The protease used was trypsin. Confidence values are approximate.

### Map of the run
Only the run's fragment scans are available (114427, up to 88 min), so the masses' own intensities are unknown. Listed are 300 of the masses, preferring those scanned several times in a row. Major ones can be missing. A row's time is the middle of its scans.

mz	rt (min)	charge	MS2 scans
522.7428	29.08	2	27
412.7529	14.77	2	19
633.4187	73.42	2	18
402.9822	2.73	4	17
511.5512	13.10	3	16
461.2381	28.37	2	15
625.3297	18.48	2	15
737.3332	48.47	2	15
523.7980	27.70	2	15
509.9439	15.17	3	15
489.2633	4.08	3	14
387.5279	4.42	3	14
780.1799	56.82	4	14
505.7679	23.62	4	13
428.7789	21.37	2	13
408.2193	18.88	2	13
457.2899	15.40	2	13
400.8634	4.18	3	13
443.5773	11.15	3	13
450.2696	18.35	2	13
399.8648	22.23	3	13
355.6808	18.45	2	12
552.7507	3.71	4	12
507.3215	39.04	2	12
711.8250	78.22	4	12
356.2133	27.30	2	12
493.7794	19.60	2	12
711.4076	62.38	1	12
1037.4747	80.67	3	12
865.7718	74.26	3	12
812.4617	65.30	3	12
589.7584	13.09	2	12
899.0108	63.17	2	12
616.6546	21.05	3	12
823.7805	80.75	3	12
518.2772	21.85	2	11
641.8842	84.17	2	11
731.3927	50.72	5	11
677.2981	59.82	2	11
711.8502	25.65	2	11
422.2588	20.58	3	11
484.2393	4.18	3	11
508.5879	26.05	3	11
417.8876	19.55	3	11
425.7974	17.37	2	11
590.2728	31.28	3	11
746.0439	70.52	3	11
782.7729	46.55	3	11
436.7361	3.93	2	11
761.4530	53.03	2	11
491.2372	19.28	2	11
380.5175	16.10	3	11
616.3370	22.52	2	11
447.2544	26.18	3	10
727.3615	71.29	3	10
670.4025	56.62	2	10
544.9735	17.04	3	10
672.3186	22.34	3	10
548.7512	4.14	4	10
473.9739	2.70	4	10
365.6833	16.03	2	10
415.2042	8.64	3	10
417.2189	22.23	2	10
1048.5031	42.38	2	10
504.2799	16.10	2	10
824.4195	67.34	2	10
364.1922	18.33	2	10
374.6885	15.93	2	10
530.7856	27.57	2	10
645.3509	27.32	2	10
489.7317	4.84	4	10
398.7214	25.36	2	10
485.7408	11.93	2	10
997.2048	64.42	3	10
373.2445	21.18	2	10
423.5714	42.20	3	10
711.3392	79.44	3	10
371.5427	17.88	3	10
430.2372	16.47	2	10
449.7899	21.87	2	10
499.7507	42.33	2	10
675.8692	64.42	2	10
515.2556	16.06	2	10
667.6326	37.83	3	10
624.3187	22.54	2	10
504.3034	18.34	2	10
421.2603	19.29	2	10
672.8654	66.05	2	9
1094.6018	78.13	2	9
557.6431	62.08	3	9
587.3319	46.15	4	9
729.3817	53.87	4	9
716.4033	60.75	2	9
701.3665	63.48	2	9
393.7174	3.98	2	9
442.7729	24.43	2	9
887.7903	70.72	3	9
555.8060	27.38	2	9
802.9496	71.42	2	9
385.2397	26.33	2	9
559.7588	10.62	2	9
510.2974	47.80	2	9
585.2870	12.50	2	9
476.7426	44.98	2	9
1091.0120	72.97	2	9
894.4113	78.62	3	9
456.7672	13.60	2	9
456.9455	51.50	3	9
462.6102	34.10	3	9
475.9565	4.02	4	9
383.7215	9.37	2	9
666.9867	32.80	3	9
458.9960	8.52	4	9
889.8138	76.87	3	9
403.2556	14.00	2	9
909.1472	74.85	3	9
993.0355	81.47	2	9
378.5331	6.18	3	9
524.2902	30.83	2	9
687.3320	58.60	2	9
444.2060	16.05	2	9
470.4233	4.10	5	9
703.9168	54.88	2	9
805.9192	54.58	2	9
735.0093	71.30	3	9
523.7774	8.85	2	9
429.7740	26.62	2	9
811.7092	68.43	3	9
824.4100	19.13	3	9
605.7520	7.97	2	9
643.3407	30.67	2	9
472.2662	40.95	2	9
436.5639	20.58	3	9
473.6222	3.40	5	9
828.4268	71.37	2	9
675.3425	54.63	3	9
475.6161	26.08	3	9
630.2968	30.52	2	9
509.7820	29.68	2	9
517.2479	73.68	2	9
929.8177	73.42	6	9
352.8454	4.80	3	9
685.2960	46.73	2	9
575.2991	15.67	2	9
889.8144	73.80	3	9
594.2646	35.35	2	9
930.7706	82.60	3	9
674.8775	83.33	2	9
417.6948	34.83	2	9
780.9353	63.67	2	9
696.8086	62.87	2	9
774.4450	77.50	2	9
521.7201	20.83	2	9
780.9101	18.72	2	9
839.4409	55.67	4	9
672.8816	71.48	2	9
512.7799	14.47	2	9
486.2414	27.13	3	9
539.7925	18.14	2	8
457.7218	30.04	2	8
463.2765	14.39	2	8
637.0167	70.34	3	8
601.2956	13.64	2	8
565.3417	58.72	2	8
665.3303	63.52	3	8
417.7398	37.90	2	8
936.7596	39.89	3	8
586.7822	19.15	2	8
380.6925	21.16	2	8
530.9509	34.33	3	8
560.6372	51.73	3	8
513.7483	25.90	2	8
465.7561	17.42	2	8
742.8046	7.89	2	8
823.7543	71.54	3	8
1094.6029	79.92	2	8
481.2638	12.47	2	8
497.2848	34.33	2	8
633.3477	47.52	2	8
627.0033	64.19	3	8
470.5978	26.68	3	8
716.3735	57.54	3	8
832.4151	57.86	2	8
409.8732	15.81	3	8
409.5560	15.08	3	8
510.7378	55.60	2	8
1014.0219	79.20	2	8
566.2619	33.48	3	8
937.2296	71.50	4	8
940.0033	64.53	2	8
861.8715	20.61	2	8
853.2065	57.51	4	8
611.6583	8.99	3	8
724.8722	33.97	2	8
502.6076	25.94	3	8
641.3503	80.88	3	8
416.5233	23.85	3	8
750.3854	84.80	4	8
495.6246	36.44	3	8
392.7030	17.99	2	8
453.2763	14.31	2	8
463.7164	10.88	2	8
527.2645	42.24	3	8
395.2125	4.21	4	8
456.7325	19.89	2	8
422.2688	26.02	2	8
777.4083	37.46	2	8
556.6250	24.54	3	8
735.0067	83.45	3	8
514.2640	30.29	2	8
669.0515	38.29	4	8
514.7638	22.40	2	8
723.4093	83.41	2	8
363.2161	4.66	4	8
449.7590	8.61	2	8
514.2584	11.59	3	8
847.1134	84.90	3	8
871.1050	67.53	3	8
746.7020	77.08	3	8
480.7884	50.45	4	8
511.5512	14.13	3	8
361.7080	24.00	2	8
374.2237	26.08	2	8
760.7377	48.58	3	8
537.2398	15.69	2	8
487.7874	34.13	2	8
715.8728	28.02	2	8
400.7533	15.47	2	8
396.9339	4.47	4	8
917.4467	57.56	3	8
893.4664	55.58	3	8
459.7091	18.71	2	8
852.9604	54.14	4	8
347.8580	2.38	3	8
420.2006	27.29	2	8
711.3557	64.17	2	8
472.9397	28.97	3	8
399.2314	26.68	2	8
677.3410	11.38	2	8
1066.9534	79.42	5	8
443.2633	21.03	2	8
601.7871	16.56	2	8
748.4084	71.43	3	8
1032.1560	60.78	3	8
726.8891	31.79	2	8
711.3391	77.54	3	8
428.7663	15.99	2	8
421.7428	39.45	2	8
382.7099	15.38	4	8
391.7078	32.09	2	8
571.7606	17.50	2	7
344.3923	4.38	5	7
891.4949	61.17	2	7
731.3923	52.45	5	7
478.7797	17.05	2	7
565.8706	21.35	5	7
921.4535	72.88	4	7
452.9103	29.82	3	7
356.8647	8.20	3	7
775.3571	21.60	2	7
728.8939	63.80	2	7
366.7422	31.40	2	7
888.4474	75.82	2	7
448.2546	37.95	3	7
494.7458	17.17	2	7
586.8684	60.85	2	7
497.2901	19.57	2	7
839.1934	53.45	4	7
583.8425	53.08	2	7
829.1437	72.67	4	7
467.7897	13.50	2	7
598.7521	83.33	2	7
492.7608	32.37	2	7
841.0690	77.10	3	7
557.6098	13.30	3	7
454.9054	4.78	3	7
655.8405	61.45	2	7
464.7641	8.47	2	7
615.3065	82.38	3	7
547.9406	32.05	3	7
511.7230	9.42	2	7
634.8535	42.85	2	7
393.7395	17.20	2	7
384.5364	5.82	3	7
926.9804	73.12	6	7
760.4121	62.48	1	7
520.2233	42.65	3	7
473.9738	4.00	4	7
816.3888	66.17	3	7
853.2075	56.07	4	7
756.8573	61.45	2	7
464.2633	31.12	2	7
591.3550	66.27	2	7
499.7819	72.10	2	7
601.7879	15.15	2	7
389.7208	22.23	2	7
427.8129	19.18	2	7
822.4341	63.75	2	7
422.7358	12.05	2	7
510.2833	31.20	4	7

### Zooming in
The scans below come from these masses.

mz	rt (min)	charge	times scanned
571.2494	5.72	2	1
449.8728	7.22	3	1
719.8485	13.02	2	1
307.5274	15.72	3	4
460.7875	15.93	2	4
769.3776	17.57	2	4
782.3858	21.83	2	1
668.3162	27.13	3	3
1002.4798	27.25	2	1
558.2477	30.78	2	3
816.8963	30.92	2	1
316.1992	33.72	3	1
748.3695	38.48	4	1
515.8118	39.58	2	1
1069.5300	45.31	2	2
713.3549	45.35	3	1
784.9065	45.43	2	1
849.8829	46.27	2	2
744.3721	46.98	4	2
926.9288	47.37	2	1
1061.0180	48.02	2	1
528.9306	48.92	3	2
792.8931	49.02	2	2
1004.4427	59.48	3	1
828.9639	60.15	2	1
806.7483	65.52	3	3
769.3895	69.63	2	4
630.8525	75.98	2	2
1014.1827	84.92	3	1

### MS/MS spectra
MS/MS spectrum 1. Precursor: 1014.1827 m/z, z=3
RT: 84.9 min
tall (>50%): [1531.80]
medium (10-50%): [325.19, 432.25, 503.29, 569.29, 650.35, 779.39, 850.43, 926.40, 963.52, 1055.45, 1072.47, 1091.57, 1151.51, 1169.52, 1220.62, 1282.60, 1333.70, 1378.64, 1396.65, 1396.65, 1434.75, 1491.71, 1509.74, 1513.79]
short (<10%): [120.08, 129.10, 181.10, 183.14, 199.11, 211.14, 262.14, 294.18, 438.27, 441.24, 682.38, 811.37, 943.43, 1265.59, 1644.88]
Potential peptides:
* QETVHSFNEPLNLPTLEQIAEFAGLDK | 0.99
Assignments: F immonium 120.08, PT-18 internal 181.10, PT internal 199.11, y2 262.14, PLN internal 325.19, y4 432.25, PTLE internal 441.24, y5 503.29, PTLEQ internal 569.29, y6 650.35, PTLEQI internal 682.38, y7 779.39, b7-18 811.37, y8 850.43, b8-17 926.40, b8 943.43, y9 963.52, b9-17 1055.45, b9 1072.47, y10 1091.57, b10-18 1151.51, b10 1169.52, y11 1220.62, b11-17 1265.59, b11 1282.60, y12 1333.70, b12-18 1378.64, b12 1396.65, y13 1434.75, b13-18 1491.71, b13 1509.74, y14-18 1513.79, y14 1531.80, y15 1644.88

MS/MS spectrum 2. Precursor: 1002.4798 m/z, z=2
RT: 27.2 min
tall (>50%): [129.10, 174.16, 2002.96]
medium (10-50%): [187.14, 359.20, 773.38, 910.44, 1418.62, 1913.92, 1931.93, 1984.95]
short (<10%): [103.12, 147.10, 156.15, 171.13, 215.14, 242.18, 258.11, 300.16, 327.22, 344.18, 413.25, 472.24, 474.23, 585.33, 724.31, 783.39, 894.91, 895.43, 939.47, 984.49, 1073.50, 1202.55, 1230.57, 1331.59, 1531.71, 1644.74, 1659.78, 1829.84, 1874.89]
Potential peptides:
* TLEQISEEYHGEIDPSR as its M+1 isotope | 0.90
Assignments: a2 187.14, b2 215.14, b3 344.18, y3 359.20, b4 472.24, y4 474.23, b5 585.33, y7 773.38, b7-18 783.39, y15^2+ 894.91, y8 910.44, y9 1073.50, y10 1202.55, b10 1230.57, y11 1331.59, y12 1418.62, y13 1531.71, b14 1644.74, y14 1659.78

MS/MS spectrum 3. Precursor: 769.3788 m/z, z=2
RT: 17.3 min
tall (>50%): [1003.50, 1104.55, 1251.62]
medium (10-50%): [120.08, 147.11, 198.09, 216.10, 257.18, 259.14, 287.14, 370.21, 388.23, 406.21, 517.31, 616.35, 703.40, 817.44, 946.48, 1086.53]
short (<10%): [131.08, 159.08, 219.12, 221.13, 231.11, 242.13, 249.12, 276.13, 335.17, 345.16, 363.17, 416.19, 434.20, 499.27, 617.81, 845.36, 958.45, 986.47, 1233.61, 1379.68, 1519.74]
Potential peptides:
* ASGAFTGENSVEQIK | 0.99
Assignments: F immonium 120.08, a2 131.08, y1 147.11, b2 159.08, b3-18 198.09, b3 216.10, FT-28 internal 221.13, FT-18 internal 231.11, FT internal 249.12, GAF internal 276.13, b4 287.14, SGAF internal 363.17, a5 406.21, b5-18 416.19, b5 434.20, y6 703.40, y7 817.44, y8 946.48, y9-17 986.47, y9 1003.50, y10-18 1086.53, y10 1104.55, y11-18 1233.61, y11 1251.62, y13 1379.68

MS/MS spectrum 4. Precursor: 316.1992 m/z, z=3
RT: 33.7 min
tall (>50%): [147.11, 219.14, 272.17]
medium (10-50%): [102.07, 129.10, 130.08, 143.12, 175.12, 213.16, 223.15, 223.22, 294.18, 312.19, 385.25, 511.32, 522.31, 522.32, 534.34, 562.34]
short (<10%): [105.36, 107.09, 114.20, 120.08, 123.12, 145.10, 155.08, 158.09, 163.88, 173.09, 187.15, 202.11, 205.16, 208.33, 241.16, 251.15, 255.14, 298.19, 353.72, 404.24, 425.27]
Potential peptides:
* (+26.02)-ITALHLPR | 0.90
Assignments: y1-17 158.09, y1 175.12, a2 213.16, b2-18 223.15, b2 241.16, y2-17 255.14, y2 272.17, b3-18 294.18, b3 312.19, y6^2+ 353.72, y3 385.25, y7^2+ 404.24, b4 425.27, y4 522.31, a5 534.34, b5 562.34

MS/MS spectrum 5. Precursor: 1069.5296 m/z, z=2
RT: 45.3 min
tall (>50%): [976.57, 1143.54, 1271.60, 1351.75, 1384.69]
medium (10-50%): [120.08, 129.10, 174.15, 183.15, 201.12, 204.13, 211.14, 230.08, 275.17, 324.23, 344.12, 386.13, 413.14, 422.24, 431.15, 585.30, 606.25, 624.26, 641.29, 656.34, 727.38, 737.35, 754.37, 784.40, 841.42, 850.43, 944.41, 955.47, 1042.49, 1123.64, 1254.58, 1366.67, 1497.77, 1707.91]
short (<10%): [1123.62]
Potential peptides:
* DNNSPIILQTSNGGAAYFAGK | 0.99
Assignments: F immonium 120.08, y1-18 129.10, PI-28 internal 183.15, y2 204.13, PI internal 211.14, y3 275.17, PII internal 324.23, b3 344.12, b4-18 413.14, y4 422.24, b4 431.15, y5 585.30, b6-17 624.26, b6 641.29, y6 656.34, y7 727.38, b7-17 737.35, b7 754.37, y8 784.40, y9 841.42, b8-17 850.43, y10 955.47, y11 1042.49, y12 1143.54, y13-17 1254.58, y13 1271.60, y14-18 1366.67, y14 1384.69, y15 1497.77, y17 1707.91

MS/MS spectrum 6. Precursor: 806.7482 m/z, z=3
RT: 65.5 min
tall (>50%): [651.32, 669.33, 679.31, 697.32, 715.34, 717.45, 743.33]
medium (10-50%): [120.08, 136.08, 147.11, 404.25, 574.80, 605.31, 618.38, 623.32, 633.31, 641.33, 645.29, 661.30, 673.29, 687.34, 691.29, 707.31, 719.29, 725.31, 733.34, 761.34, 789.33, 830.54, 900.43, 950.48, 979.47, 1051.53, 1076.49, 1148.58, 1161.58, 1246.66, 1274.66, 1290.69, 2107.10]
Potential peptides:
* LGSADVVEEVESDGSNIVTITGVK | 0.90
Assignments: y1 147.11, y4 404.25, y6 618.38, y7 717.45, y8 830.54, b9 900.43, y13 1290.69

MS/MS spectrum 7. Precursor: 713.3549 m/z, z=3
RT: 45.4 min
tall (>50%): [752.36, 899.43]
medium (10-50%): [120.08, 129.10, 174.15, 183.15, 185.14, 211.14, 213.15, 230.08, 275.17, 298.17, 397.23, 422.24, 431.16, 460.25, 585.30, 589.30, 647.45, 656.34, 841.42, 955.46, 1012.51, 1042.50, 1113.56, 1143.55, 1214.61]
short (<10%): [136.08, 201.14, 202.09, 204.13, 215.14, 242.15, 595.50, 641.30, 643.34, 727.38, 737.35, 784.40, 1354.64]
Same neutral mass as scan 5, in a different charge state and at about the same time. Recurring here: scan 5's y5, y6, y7, y8, y9, y10, y11 and y12.
Potential peptides:
* DNNSPIILQTSNGGAAYFAGK | 0.99
Assignments: F immonium 120.08, Y immonium 136.08, y2 204.13, b2 230.08, y3 275.17, y4 422.24, y5 585.30, y6 656.34, y7 727.38, b7-17 737.35, y8 784.40, y9 841.42, y10 955.46, y11 1042.50, y12 1143.55
Apparently also in the isolation window: VLTTLFYEPSTR (2+), giving y4 460.25, y5 589.30, y6 752.36, y7 899.43, y8 1012.51, y9 1113.56, y10 1214.61

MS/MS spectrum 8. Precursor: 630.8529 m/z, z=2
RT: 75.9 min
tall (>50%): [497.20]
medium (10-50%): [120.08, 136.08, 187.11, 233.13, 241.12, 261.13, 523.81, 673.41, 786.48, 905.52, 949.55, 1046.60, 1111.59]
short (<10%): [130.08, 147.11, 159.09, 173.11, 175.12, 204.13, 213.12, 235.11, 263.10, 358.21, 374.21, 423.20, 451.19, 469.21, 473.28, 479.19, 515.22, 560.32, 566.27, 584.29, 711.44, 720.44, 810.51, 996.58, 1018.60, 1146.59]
Potential peptides:
* DVPYLINWLK | 0.99
Assignments: Y immonium 136.08, y1 147.11, a2 187.11, PYL internal 374.21, y8^2+ 523.81, y4 560.32, y5 673.41, y6 786.48, y7 949.55, y8 1046.60

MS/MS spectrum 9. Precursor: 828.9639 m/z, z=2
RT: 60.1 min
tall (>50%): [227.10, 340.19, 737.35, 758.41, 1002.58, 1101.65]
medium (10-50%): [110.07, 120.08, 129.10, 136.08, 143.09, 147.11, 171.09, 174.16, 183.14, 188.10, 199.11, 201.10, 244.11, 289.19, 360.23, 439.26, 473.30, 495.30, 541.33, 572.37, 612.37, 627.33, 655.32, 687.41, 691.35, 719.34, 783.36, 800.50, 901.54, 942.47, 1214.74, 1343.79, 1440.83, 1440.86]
Potential peptides:
* NTPELVTTLDVLNVK as its M+1 isotope | 0.98
Assignments: y1 147.11, a2 188.10, PEL internal 340.19, y3 360.23, PELV internal 439.26, y5 572.37, y6 687.41, y7 800.50, y8 901.54, y9 1002.58, y10 1101.65, y11 1214.74, y12 1343.79, y13 1440.83

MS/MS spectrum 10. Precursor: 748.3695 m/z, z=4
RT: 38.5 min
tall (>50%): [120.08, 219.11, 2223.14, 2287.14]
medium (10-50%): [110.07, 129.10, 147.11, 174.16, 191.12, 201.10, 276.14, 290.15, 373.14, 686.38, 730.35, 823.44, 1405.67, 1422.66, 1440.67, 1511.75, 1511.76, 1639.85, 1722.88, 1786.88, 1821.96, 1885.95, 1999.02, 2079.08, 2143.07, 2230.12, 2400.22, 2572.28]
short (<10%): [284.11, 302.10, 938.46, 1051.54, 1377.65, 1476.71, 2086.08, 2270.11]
Potential peptides:
* FAAEGDIGSGSIVM(+15.99)KPFTDLDHPQNSIK | 0.99
Assignments: H immonium 110.07, F immonium 120.08, y1-18 129.10, y1 147.11, a2 191.12, b2 219.11, M(+15.99)K internal 276.14, b3 290.15, EGD internal 302.10, AEGD internal 373.14, y6 686.38, y7 823.44, y9 1051.54, y13 1511.75, y14 1639.85, y15-64 1722.88, y15 1786.88, y16-64 1821.96, y16 1885.95, y17 1999.02, y19-64 2079.08, y18 2086.08, y19 2143.07, y21-64 2223.14, y20 2230.12, y21-17 2270.11, y21 2287.14, y22 2400.22, y24 2572.28

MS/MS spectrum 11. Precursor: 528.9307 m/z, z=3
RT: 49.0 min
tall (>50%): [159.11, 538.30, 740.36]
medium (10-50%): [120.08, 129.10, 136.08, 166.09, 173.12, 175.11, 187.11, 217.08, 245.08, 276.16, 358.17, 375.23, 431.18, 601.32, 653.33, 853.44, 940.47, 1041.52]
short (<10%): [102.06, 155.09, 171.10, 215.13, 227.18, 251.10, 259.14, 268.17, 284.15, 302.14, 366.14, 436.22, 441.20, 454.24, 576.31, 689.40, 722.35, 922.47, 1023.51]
Potential peptides:
* SVDELTSLSDYVTR | 0.99
Assignments: E immonium 102.06, Y immonium 136.08, a2 159.11, DE-28 internal 217.08, DE internal 245.08, y2-17 259.14, y2 276.16, b3 302.14, y3 375.23, b4 431.18, y4 538.30, y5 653.33, y6-18 722.35, y6 740.36, y7 853.44, y8-18 922.47, y8 940.47, y9-18 1023.51, y9 1041.52

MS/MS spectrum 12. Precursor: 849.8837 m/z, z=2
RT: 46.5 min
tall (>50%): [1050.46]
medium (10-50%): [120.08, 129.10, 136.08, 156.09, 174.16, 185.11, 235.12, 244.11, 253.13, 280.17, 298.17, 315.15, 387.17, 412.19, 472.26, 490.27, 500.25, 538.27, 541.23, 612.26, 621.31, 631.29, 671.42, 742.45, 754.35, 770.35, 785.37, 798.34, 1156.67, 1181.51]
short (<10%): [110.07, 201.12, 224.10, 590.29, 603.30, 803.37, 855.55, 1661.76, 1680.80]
Potential peptides:
* YGPSLMPGGAEEAWPH | 0.90
Assignments: H immonium 110.07, Y immonium 136.08, y2-18 235.12, y2 253.13, b4-18 387.17, PGGAE internal 412.19, b5-18 500.25, PGGAEE internal 541.23, b6-18 631.29, b8-18 785.37, b8 803.37, y10 1050.46, y11 1181.51

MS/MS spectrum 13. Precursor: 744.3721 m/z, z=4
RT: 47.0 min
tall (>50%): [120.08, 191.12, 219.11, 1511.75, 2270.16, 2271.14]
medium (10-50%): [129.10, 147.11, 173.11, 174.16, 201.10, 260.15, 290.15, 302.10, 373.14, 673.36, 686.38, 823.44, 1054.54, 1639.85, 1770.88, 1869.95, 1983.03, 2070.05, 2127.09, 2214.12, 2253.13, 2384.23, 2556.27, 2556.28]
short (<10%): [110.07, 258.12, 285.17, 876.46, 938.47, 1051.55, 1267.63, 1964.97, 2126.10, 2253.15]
Relative to scan 10, this peptide measures about 15.99 Da lighter. Recurring here: that scan's b2, b3, y6, y7, y9, y13 and y14. Shifted by that mass: that scan's y15 to 1770.88, y16 to 1869.95, y17 to 1983.03, y18 to 2070.05, y19 to 2127.09.
Potential peptides:
* FAAEGDIGSGSIVMKPFTDLDHPQNSIK | 0.99
Assignments: H immonium 110.07, F immonium 120.08, y1-18 129.10, a2 191.12, b2-18 201.10, b2 219.11, b3 290.15, EGD internal 302.10, AEGD internal 373.14, y6 686.38, y7 823.44, y8 938.47, y9 1051.55, y11 1267.63, y13 1511.75, y14 1639.85, y15 1770.88, y16 1869.95, y17 1983.03, y18 2070.05, y19 2127.09, y20 2214.12, y21-18 2253.13, y21 2271.14, y22 2384.23, y24 2556.28

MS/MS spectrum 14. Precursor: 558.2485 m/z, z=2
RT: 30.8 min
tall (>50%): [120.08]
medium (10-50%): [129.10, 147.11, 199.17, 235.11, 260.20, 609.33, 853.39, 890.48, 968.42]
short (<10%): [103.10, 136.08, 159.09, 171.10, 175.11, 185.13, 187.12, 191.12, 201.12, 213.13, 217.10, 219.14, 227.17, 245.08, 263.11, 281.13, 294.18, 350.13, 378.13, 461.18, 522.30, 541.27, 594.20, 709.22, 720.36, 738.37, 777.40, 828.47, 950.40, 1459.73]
Potential peptides:
* FDDESFDLK | 0.99
Assignments: F immonium 120.08, y1-18 129.10, a2 235.11, DE internal 245.08, y2 260.20, b2 263.11, a3 350.13, b3 378.13, y4 522.30, b5 594.20, y5 609.33, y6-18 720.36, y6 738.37, y7 853.39, y8-18 950.40, y8 968.42

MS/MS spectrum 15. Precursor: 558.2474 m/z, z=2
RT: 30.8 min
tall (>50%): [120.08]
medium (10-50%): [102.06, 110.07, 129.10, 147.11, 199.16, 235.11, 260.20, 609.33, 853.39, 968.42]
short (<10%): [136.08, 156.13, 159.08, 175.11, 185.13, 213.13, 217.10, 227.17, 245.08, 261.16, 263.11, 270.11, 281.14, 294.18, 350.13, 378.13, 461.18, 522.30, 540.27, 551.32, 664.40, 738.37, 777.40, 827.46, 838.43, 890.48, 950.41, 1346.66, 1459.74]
The same precursor as scan 14 and at about the same time. Shared peaks include that scan's b2, b3, y2, y4, y5, y6, y7 and y8.
Potential peptides:
* FDDESFDLK | 0.99
Assignments: E immonium 102.06, F immonium 120.08, y1-18 129.10, y1 147.11, a2 235.11, DE internal 245.08, y2 260.20, b2 263.11, a3 350.13, b3 378.13, y4 522.30, y5 609.33, y6 738.37, y7 853.39, y8-18 950.41, y8 968.42

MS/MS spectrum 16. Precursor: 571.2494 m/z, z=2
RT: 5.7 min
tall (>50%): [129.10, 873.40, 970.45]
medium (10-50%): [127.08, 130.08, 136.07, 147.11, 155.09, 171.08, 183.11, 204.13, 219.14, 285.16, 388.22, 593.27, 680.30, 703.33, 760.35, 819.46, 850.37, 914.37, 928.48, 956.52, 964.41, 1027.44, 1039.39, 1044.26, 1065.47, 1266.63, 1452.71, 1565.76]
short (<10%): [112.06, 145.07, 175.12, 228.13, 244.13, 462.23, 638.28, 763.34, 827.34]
Potential peptides:
* INSM(+15.99)SMEASR | 0.90
Assignments: y1 175.12, b2 228.13, y4 462.23, y5 593.27, y6 680.30, y7-64 763.34, y7 827.34, y8-64 850.37, y8 914.37, y9-64 964.41

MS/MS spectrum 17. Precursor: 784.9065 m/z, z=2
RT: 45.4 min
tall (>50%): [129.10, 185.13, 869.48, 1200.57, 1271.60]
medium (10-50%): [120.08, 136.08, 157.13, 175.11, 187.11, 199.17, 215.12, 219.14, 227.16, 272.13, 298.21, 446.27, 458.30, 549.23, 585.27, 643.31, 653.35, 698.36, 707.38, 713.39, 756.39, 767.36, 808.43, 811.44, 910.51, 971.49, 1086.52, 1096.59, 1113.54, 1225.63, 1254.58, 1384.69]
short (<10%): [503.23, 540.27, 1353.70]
Potential peptides:
* AILANDYTNFGLTR | 0.99
Assignments: F immonium 120.08, Y immonium 136.08, a2 157.13, b2 185.13, y4 446.27, y6 707.38, y7 808.43, y8 971.49, y9 1086.52, y10 1200.57, y11-17 1254.58, y11 1271.60, y12 1384.69

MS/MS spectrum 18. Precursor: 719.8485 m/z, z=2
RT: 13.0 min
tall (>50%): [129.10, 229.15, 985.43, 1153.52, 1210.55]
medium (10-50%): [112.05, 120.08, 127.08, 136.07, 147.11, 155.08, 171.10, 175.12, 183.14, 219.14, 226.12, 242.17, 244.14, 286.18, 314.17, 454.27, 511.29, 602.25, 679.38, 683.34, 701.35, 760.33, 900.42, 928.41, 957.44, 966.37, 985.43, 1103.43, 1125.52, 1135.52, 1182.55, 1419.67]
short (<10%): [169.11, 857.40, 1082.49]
Potential peptides:
* SGDRGETGPAGPAGPI | 0.90
Assignments: GP internal 155.08, y2 229.15, y3 286.18, y5 454.27, y6 511.29, b6 602.25, y8 679.38, b8 760.33, a10 900.42, b10 928.41, a11 957.44, b11 985.43, b12 1082.49, a13 1125.52, b13-18 1135.52, b13 1153.52, a14 1182.55, b14 1210.55

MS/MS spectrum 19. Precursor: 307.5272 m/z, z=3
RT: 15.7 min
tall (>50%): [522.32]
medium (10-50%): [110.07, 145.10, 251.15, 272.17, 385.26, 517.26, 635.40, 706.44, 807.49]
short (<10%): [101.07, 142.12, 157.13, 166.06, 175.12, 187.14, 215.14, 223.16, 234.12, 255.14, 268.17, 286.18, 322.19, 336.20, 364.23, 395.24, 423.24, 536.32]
Compared with scan 4, the neutral mass is about 26.02 Da lighter. Recurring here: that scan's y1, y2, y3 and y4. Shifted by that mass: that scan's b2 to 215.14, b3 to 286.18, b5 to 536.32.
Potential peptides:
* ITALHLPR | 0.99
Assignments: H immonium 110.07, y1 175.12, a2 187.14, b2 215.14, LH-28 internal 223.16, LH internal 251.15, y2-17 255.14, b3-18 268.17, y2 272.17, b3 286.18, ALH internal 322.19, LHL internal 364.23, y3 385.26, y7-18^2+ 395.24, TALH internal 423.24, y4 522.32, b5 536.32, y5 635.40, y6 706.44, y7 807.49

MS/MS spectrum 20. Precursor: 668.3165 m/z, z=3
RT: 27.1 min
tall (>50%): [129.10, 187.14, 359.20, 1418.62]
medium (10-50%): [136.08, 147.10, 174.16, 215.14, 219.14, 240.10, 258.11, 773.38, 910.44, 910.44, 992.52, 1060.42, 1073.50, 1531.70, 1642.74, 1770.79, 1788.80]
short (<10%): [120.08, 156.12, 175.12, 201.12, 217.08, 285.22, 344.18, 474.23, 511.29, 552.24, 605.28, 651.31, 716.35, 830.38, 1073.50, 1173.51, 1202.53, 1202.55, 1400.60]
Potential peptides:
* TLEQISEEYHGEIDPSR | 0.99
Assignments: Y immonium 136.08, a2 187.14, b2 215.14, EQ-18 internal 240.10, EQ internal 258.11, b3 344.18, y3 359.20, y4 474.23, y6 716.35, y7 773.38, y14^2+ 830.38, y8 910.44, y9 1073.50, y10 1202.55, y12-18 1400.60, y12 1418.62, y13 1531.70, y14-17 1642.74, y15-18 1770.79, y15 1788.80

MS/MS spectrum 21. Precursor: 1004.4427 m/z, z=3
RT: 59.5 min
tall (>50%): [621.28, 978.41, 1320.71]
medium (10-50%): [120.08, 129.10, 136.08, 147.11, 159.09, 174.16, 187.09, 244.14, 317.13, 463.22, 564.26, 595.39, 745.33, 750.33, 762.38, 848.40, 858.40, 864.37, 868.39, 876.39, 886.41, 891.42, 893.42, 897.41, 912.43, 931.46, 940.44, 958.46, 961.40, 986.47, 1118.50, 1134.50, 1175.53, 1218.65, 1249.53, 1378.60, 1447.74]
Potential peptides:
* MGQWLEMEIGITGGEEDGVNNEGTSNDK as its M+1 isotope | 0.99
Assignments: y1-18 129.10, y1 147.11, b3 317.13, y4 463.22, y5 564.26, y6 621.28, b6 745.33, y7 750.33, y8 864.37, y9-17 961.40, y9 978.41, b9 1118.50, y11 1134.50, b10 1175.53, y12 1249.53, y13 1378.60

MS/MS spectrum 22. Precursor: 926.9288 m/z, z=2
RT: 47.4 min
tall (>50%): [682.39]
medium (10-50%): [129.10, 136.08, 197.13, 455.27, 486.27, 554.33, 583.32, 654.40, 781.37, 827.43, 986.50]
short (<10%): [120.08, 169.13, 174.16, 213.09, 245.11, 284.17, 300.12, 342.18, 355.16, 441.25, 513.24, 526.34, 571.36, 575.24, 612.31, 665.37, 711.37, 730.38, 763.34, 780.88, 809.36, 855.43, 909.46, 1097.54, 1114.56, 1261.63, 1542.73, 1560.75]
Potential peptides:
* (+42.01)-SYPDSFQGFAVVNDHK | 0.99
Assignments: F immonium 120.08, y1-18 129.10, Y immonium 136.08, y4 513.24, y5 612.31, y6 711.37, y14^2+ 780.88, y9 986.50, y10-17 1097.54, y10 1114.56, y11 1261.63, y14-18 1542.73, y14 1560.75

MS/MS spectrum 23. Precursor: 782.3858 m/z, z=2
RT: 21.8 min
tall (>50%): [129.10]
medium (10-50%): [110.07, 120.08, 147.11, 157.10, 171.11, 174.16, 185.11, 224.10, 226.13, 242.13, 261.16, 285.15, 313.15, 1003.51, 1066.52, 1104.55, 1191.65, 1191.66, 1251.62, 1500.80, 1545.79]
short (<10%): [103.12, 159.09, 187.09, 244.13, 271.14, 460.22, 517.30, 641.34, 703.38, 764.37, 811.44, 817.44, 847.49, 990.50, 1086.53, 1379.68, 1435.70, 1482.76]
Potential peptides:
* (+26.02)-ASGAFTGENSVEQIK | 0.35
* something unlisted | 0.65
Assignments: F immonium 120.08, y1-18 129.10, b3-18 224.10, a4 285.15, b4 313.15, b5 460.22, y4 517.30, y7 817.44, y9 1003.51, y10 1104.55, y11 1251.62, y13 1379.68

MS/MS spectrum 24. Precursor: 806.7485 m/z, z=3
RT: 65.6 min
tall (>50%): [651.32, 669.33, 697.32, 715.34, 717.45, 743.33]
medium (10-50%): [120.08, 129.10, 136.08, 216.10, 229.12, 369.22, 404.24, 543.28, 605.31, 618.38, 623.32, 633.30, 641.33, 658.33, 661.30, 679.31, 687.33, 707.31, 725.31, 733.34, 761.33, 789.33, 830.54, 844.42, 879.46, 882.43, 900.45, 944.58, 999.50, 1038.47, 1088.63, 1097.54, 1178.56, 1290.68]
Same precursor as scan 6 and at about the same time. The peaks in common include that scan's b9, y6, y7, y8 and y13.
Potential peptides:
* LGSADVVEEVESDGSNIVTITGVK | 0.90
Assignments: GSA internal 216.10, b6 543.28, y6 618.38, y7 717.45, y8 830.54, b9-18 882.43, b9 900.45, y9 944.58, b10 999.50, y11 1088.63, y13 1290.68

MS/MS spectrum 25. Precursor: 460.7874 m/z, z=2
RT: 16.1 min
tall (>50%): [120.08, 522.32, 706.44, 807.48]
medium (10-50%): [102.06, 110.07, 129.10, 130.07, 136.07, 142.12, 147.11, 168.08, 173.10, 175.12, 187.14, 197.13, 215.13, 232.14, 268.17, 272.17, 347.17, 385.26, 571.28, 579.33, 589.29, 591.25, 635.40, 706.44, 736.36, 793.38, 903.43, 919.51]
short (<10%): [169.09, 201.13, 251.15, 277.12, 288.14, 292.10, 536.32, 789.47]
Same neutral mass as scan 19, in a different charge state and at about the same time. Recurring here: scan 19's b5, y1, y2, y3, y4, y5, y6 and y7.
Potential peptides:
* ITALHLPR | 0.99
Assignments: H immonium 110.07, y1 175.12, b2-18 197.13, LH internal 251.15, b3-18 268.17, y2 272.17, y3 385.26, y4 522.32, b5 536.32, y5 635.40, y6 706.44, y7-18 789.47, y7 807.48

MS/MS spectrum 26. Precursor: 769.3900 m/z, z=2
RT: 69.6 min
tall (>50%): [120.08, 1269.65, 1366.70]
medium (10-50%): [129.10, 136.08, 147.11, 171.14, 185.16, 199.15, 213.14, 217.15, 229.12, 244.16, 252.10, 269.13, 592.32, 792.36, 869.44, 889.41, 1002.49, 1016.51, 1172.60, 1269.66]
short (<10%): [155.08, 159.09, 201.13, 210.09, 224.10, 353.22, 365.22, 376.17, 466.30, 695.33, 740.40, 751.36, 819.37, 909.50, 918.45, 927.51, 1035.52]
Potential peptides:
* NGPPGVFEFDIFAK | 0.99
Assignments: F immonium 120.08, GP internal 155.08, b3 269.13, y3 365.22, y6 740.40, y7 869.44, y8 1016.51, y10 1172.60, y11 1269.65, y12 1366.70

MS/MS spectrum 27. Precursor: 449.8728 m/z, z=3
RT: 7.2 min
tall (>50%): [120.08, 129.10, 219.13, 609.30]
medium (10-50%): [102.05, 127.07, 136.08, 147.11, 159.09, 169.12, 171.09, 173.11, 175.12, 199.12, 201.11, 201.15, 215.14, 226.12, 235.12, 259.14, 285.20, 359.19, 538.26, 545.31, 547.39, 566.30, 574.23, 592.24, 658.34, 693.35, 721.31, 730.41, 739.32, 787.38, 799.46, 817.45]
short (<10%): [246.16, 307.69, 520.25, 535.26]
Potential peptides:
* HPENGGFAEYAR | 0.99
Assignments: E immonium 102.05, F immonium 120.08, Y immonium 136.08, y1 175.12, b2 235.12, y2 246.16, y4-18 520.25, y4 538.26, b6-18 574.23, b6 592.24, y5 609.30, b7-18 721.31, b7 739.32

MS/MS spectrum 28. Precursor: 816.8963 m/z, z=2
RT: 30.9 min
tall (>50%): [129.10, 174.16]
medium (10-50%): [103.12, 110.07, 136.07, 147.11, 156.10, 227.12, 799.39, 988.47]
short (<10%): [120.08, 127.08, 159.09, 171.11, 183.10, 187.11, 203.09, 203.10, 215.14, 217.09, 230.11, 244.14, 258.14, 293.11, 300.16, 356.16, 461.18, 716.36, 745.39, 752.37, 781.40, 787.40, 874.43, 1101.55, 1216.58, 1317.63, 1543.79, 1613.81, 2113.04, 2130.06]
Potential peptides:
* AMITDINSAPSEIDR | 0.99
Assignments: b2 203.09, y6 716.36, y7 787.40, y8 874.43, y9 988.47, y10 1101.55, y11 1216.58, y12 1317.63

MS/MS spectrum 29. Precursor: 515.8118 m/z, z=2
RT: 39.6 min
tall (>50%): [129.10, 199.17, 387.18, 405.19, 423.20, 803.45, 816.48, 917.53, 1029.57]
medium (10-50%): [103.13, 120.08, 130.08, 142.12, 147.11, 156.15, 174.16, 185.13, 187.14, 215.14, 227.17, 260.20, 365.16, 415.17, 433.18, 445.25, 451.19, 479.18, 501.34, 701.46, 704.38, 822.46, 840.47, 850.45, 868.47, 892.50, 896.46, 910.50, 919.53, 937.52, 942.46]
Potential peptides:
* ITDSIGAILK | 0.98
Assignments: y1-18 129.10, b2 215.14, y2 260.20, y5 501.34, y7 701.46, y8 816.48, y9 917.53

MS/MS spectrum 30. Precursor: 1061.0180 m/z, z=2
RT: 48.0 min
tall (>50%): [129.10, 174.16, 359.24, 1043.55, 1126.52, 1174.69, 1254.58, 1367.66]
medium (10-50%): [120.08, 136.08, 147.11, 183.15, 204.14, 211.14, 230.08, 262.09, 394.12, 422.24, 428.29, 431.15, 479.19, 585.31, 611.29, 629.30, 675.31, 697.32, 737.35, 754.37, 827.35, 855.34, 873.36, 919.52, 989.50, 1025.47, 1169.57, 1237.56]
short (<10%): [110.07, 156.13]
Potential peptides:
* DNNSPIILQTSN(-17.03)GGAAYFAGK | 0.35
* something unlisted | 0.65
Assignments: F immonium 120.08, y1-18 129.10, Y immonium 136.08, y1 147.11, y2 204.14, y4 422.24, b4 431.15, y5 585.31, b7-17 737.35, b7 754.37, y11 1025.47, y12 1126.52, y13-17 1237.56, y13 1254.58, y14 1367.66

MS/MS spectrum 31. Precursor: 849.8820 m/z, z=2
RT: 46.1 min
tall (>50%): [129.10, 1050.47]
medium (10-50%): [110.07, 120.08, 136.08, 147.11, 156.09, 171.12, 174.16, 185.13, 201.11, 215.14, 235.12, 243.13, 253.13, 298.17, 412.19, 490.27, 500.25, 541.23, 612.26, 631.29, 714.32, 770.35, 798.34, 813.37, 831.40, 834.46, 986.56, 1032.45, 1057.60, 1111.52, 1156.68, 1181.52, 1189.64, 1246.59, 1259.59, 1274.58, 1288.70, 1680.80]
The same precursor as scan 12 and at about the same time. Recurring here: scan 12's y2, y10 and y11.
Potential peptides:
* YGPSLMPGGAEEAWPH | 0.60
* something unlisted | 0.40
Assignments: H immonium 110.07, Y immonium 136.08, y2-18 235.12, y2 253.13, b5-18 500.25, PGGAEE internal 541.23, b6-18 631.29, y10-18 1032.45, y10 1050.47, y11 1181.52

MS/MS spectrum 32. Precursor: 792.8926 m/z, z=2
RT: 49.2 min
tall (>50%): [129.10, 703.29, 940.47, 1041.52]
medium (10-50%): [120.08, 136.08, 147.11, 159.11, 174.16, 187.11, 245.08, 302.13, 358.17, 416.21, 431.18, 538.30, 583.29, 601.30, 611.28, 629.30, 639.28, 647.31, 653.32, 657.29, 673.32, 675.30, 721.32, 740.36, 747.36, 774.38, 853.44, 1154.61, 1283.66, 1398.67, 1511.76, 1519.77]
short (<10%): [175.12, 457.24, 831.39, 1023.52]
Same neutral mass as scan 11, at another charge and at about the same time. Shared peaks include scan 11's b3, b4, y4, y5, y6, y7, y8 and y9.
Potential peptides:
* SVDELTSLSDYVTR | 0.99
Assignments: Y immonium 136.08, b3 302.13, b4 431.18, y4 538.30, y5 653.32, y6 740.36, y7 853.44, y8 940.47, y9-18 1023.52, y9 1041.52, y10 1154.61, y12 1398.67

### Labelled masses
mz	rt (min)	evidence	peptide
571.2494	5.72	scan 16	INSM(+15.99)SMEASR
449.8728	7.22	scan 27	HPENGGFAEYAR
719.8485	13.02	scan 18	SGDRGETGPAGPAGPI
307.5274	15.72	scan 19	ITALHLPR
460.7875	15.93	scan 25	ITALHLPR
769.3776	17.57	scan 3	ASGAFTGENSVEQIK
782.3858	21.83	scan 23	(+26.02)-ASGAFTGENSVEQIK (only a guess)
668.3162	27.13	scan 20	TLEQISEEYHGEIDPSR
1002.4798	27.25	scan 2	TLEQISEEYHGEIDPSR as its M+1 isotope
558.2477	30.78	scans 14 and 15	FDDESFDLK
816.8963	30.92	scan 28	AMITDINSAPSEIDR
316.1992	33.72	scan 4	(+26.02)-ITALHLPR
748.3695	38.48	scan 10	FAAEGDIGSGSIVM(+15.99)KPFTDLDHPQNSIK
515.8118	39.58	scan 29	ITDSIGAILK
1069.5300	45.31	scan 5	DNNSPIILQTSNGGAAYFAGK
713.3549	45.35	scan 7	DNNSPIILQTSNGGAAYFAGK
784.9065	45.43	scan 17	AILANDYTNFGLTR
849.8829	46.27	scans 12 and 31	YGPSLMPGGAEEAWPH
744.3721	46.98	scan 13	FAAEGDIGSGSIVMKPFTDLDHPQNSIK
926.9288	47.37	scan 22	(+42.01)-SYPDSFQGFAVVNDHK
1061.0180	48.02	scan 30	DNNSPIILQTSN(-17.03)GGAAYFAGK (only a guess)
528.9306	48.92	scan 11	SVDELTSLSDYVTR
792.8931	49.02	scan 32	SVDELTSLSDYVTR
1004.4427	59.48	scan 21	MGQWLEMEIGITGGEEDGVNNEGTSNDK as its M+1 isotope
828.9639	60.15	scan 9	NTPELVTTLDVLNVK as its M+1 isotope
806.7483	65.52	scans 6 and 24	LGSADVVEEVESDGSNIVTITGVK
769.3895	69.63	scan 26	NGPPGVFEFDIFAK
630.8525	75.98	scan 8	DVPYLINWLK
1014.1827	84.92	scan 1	QETVHSFNEPLNLPTLEQIAEFAGLDK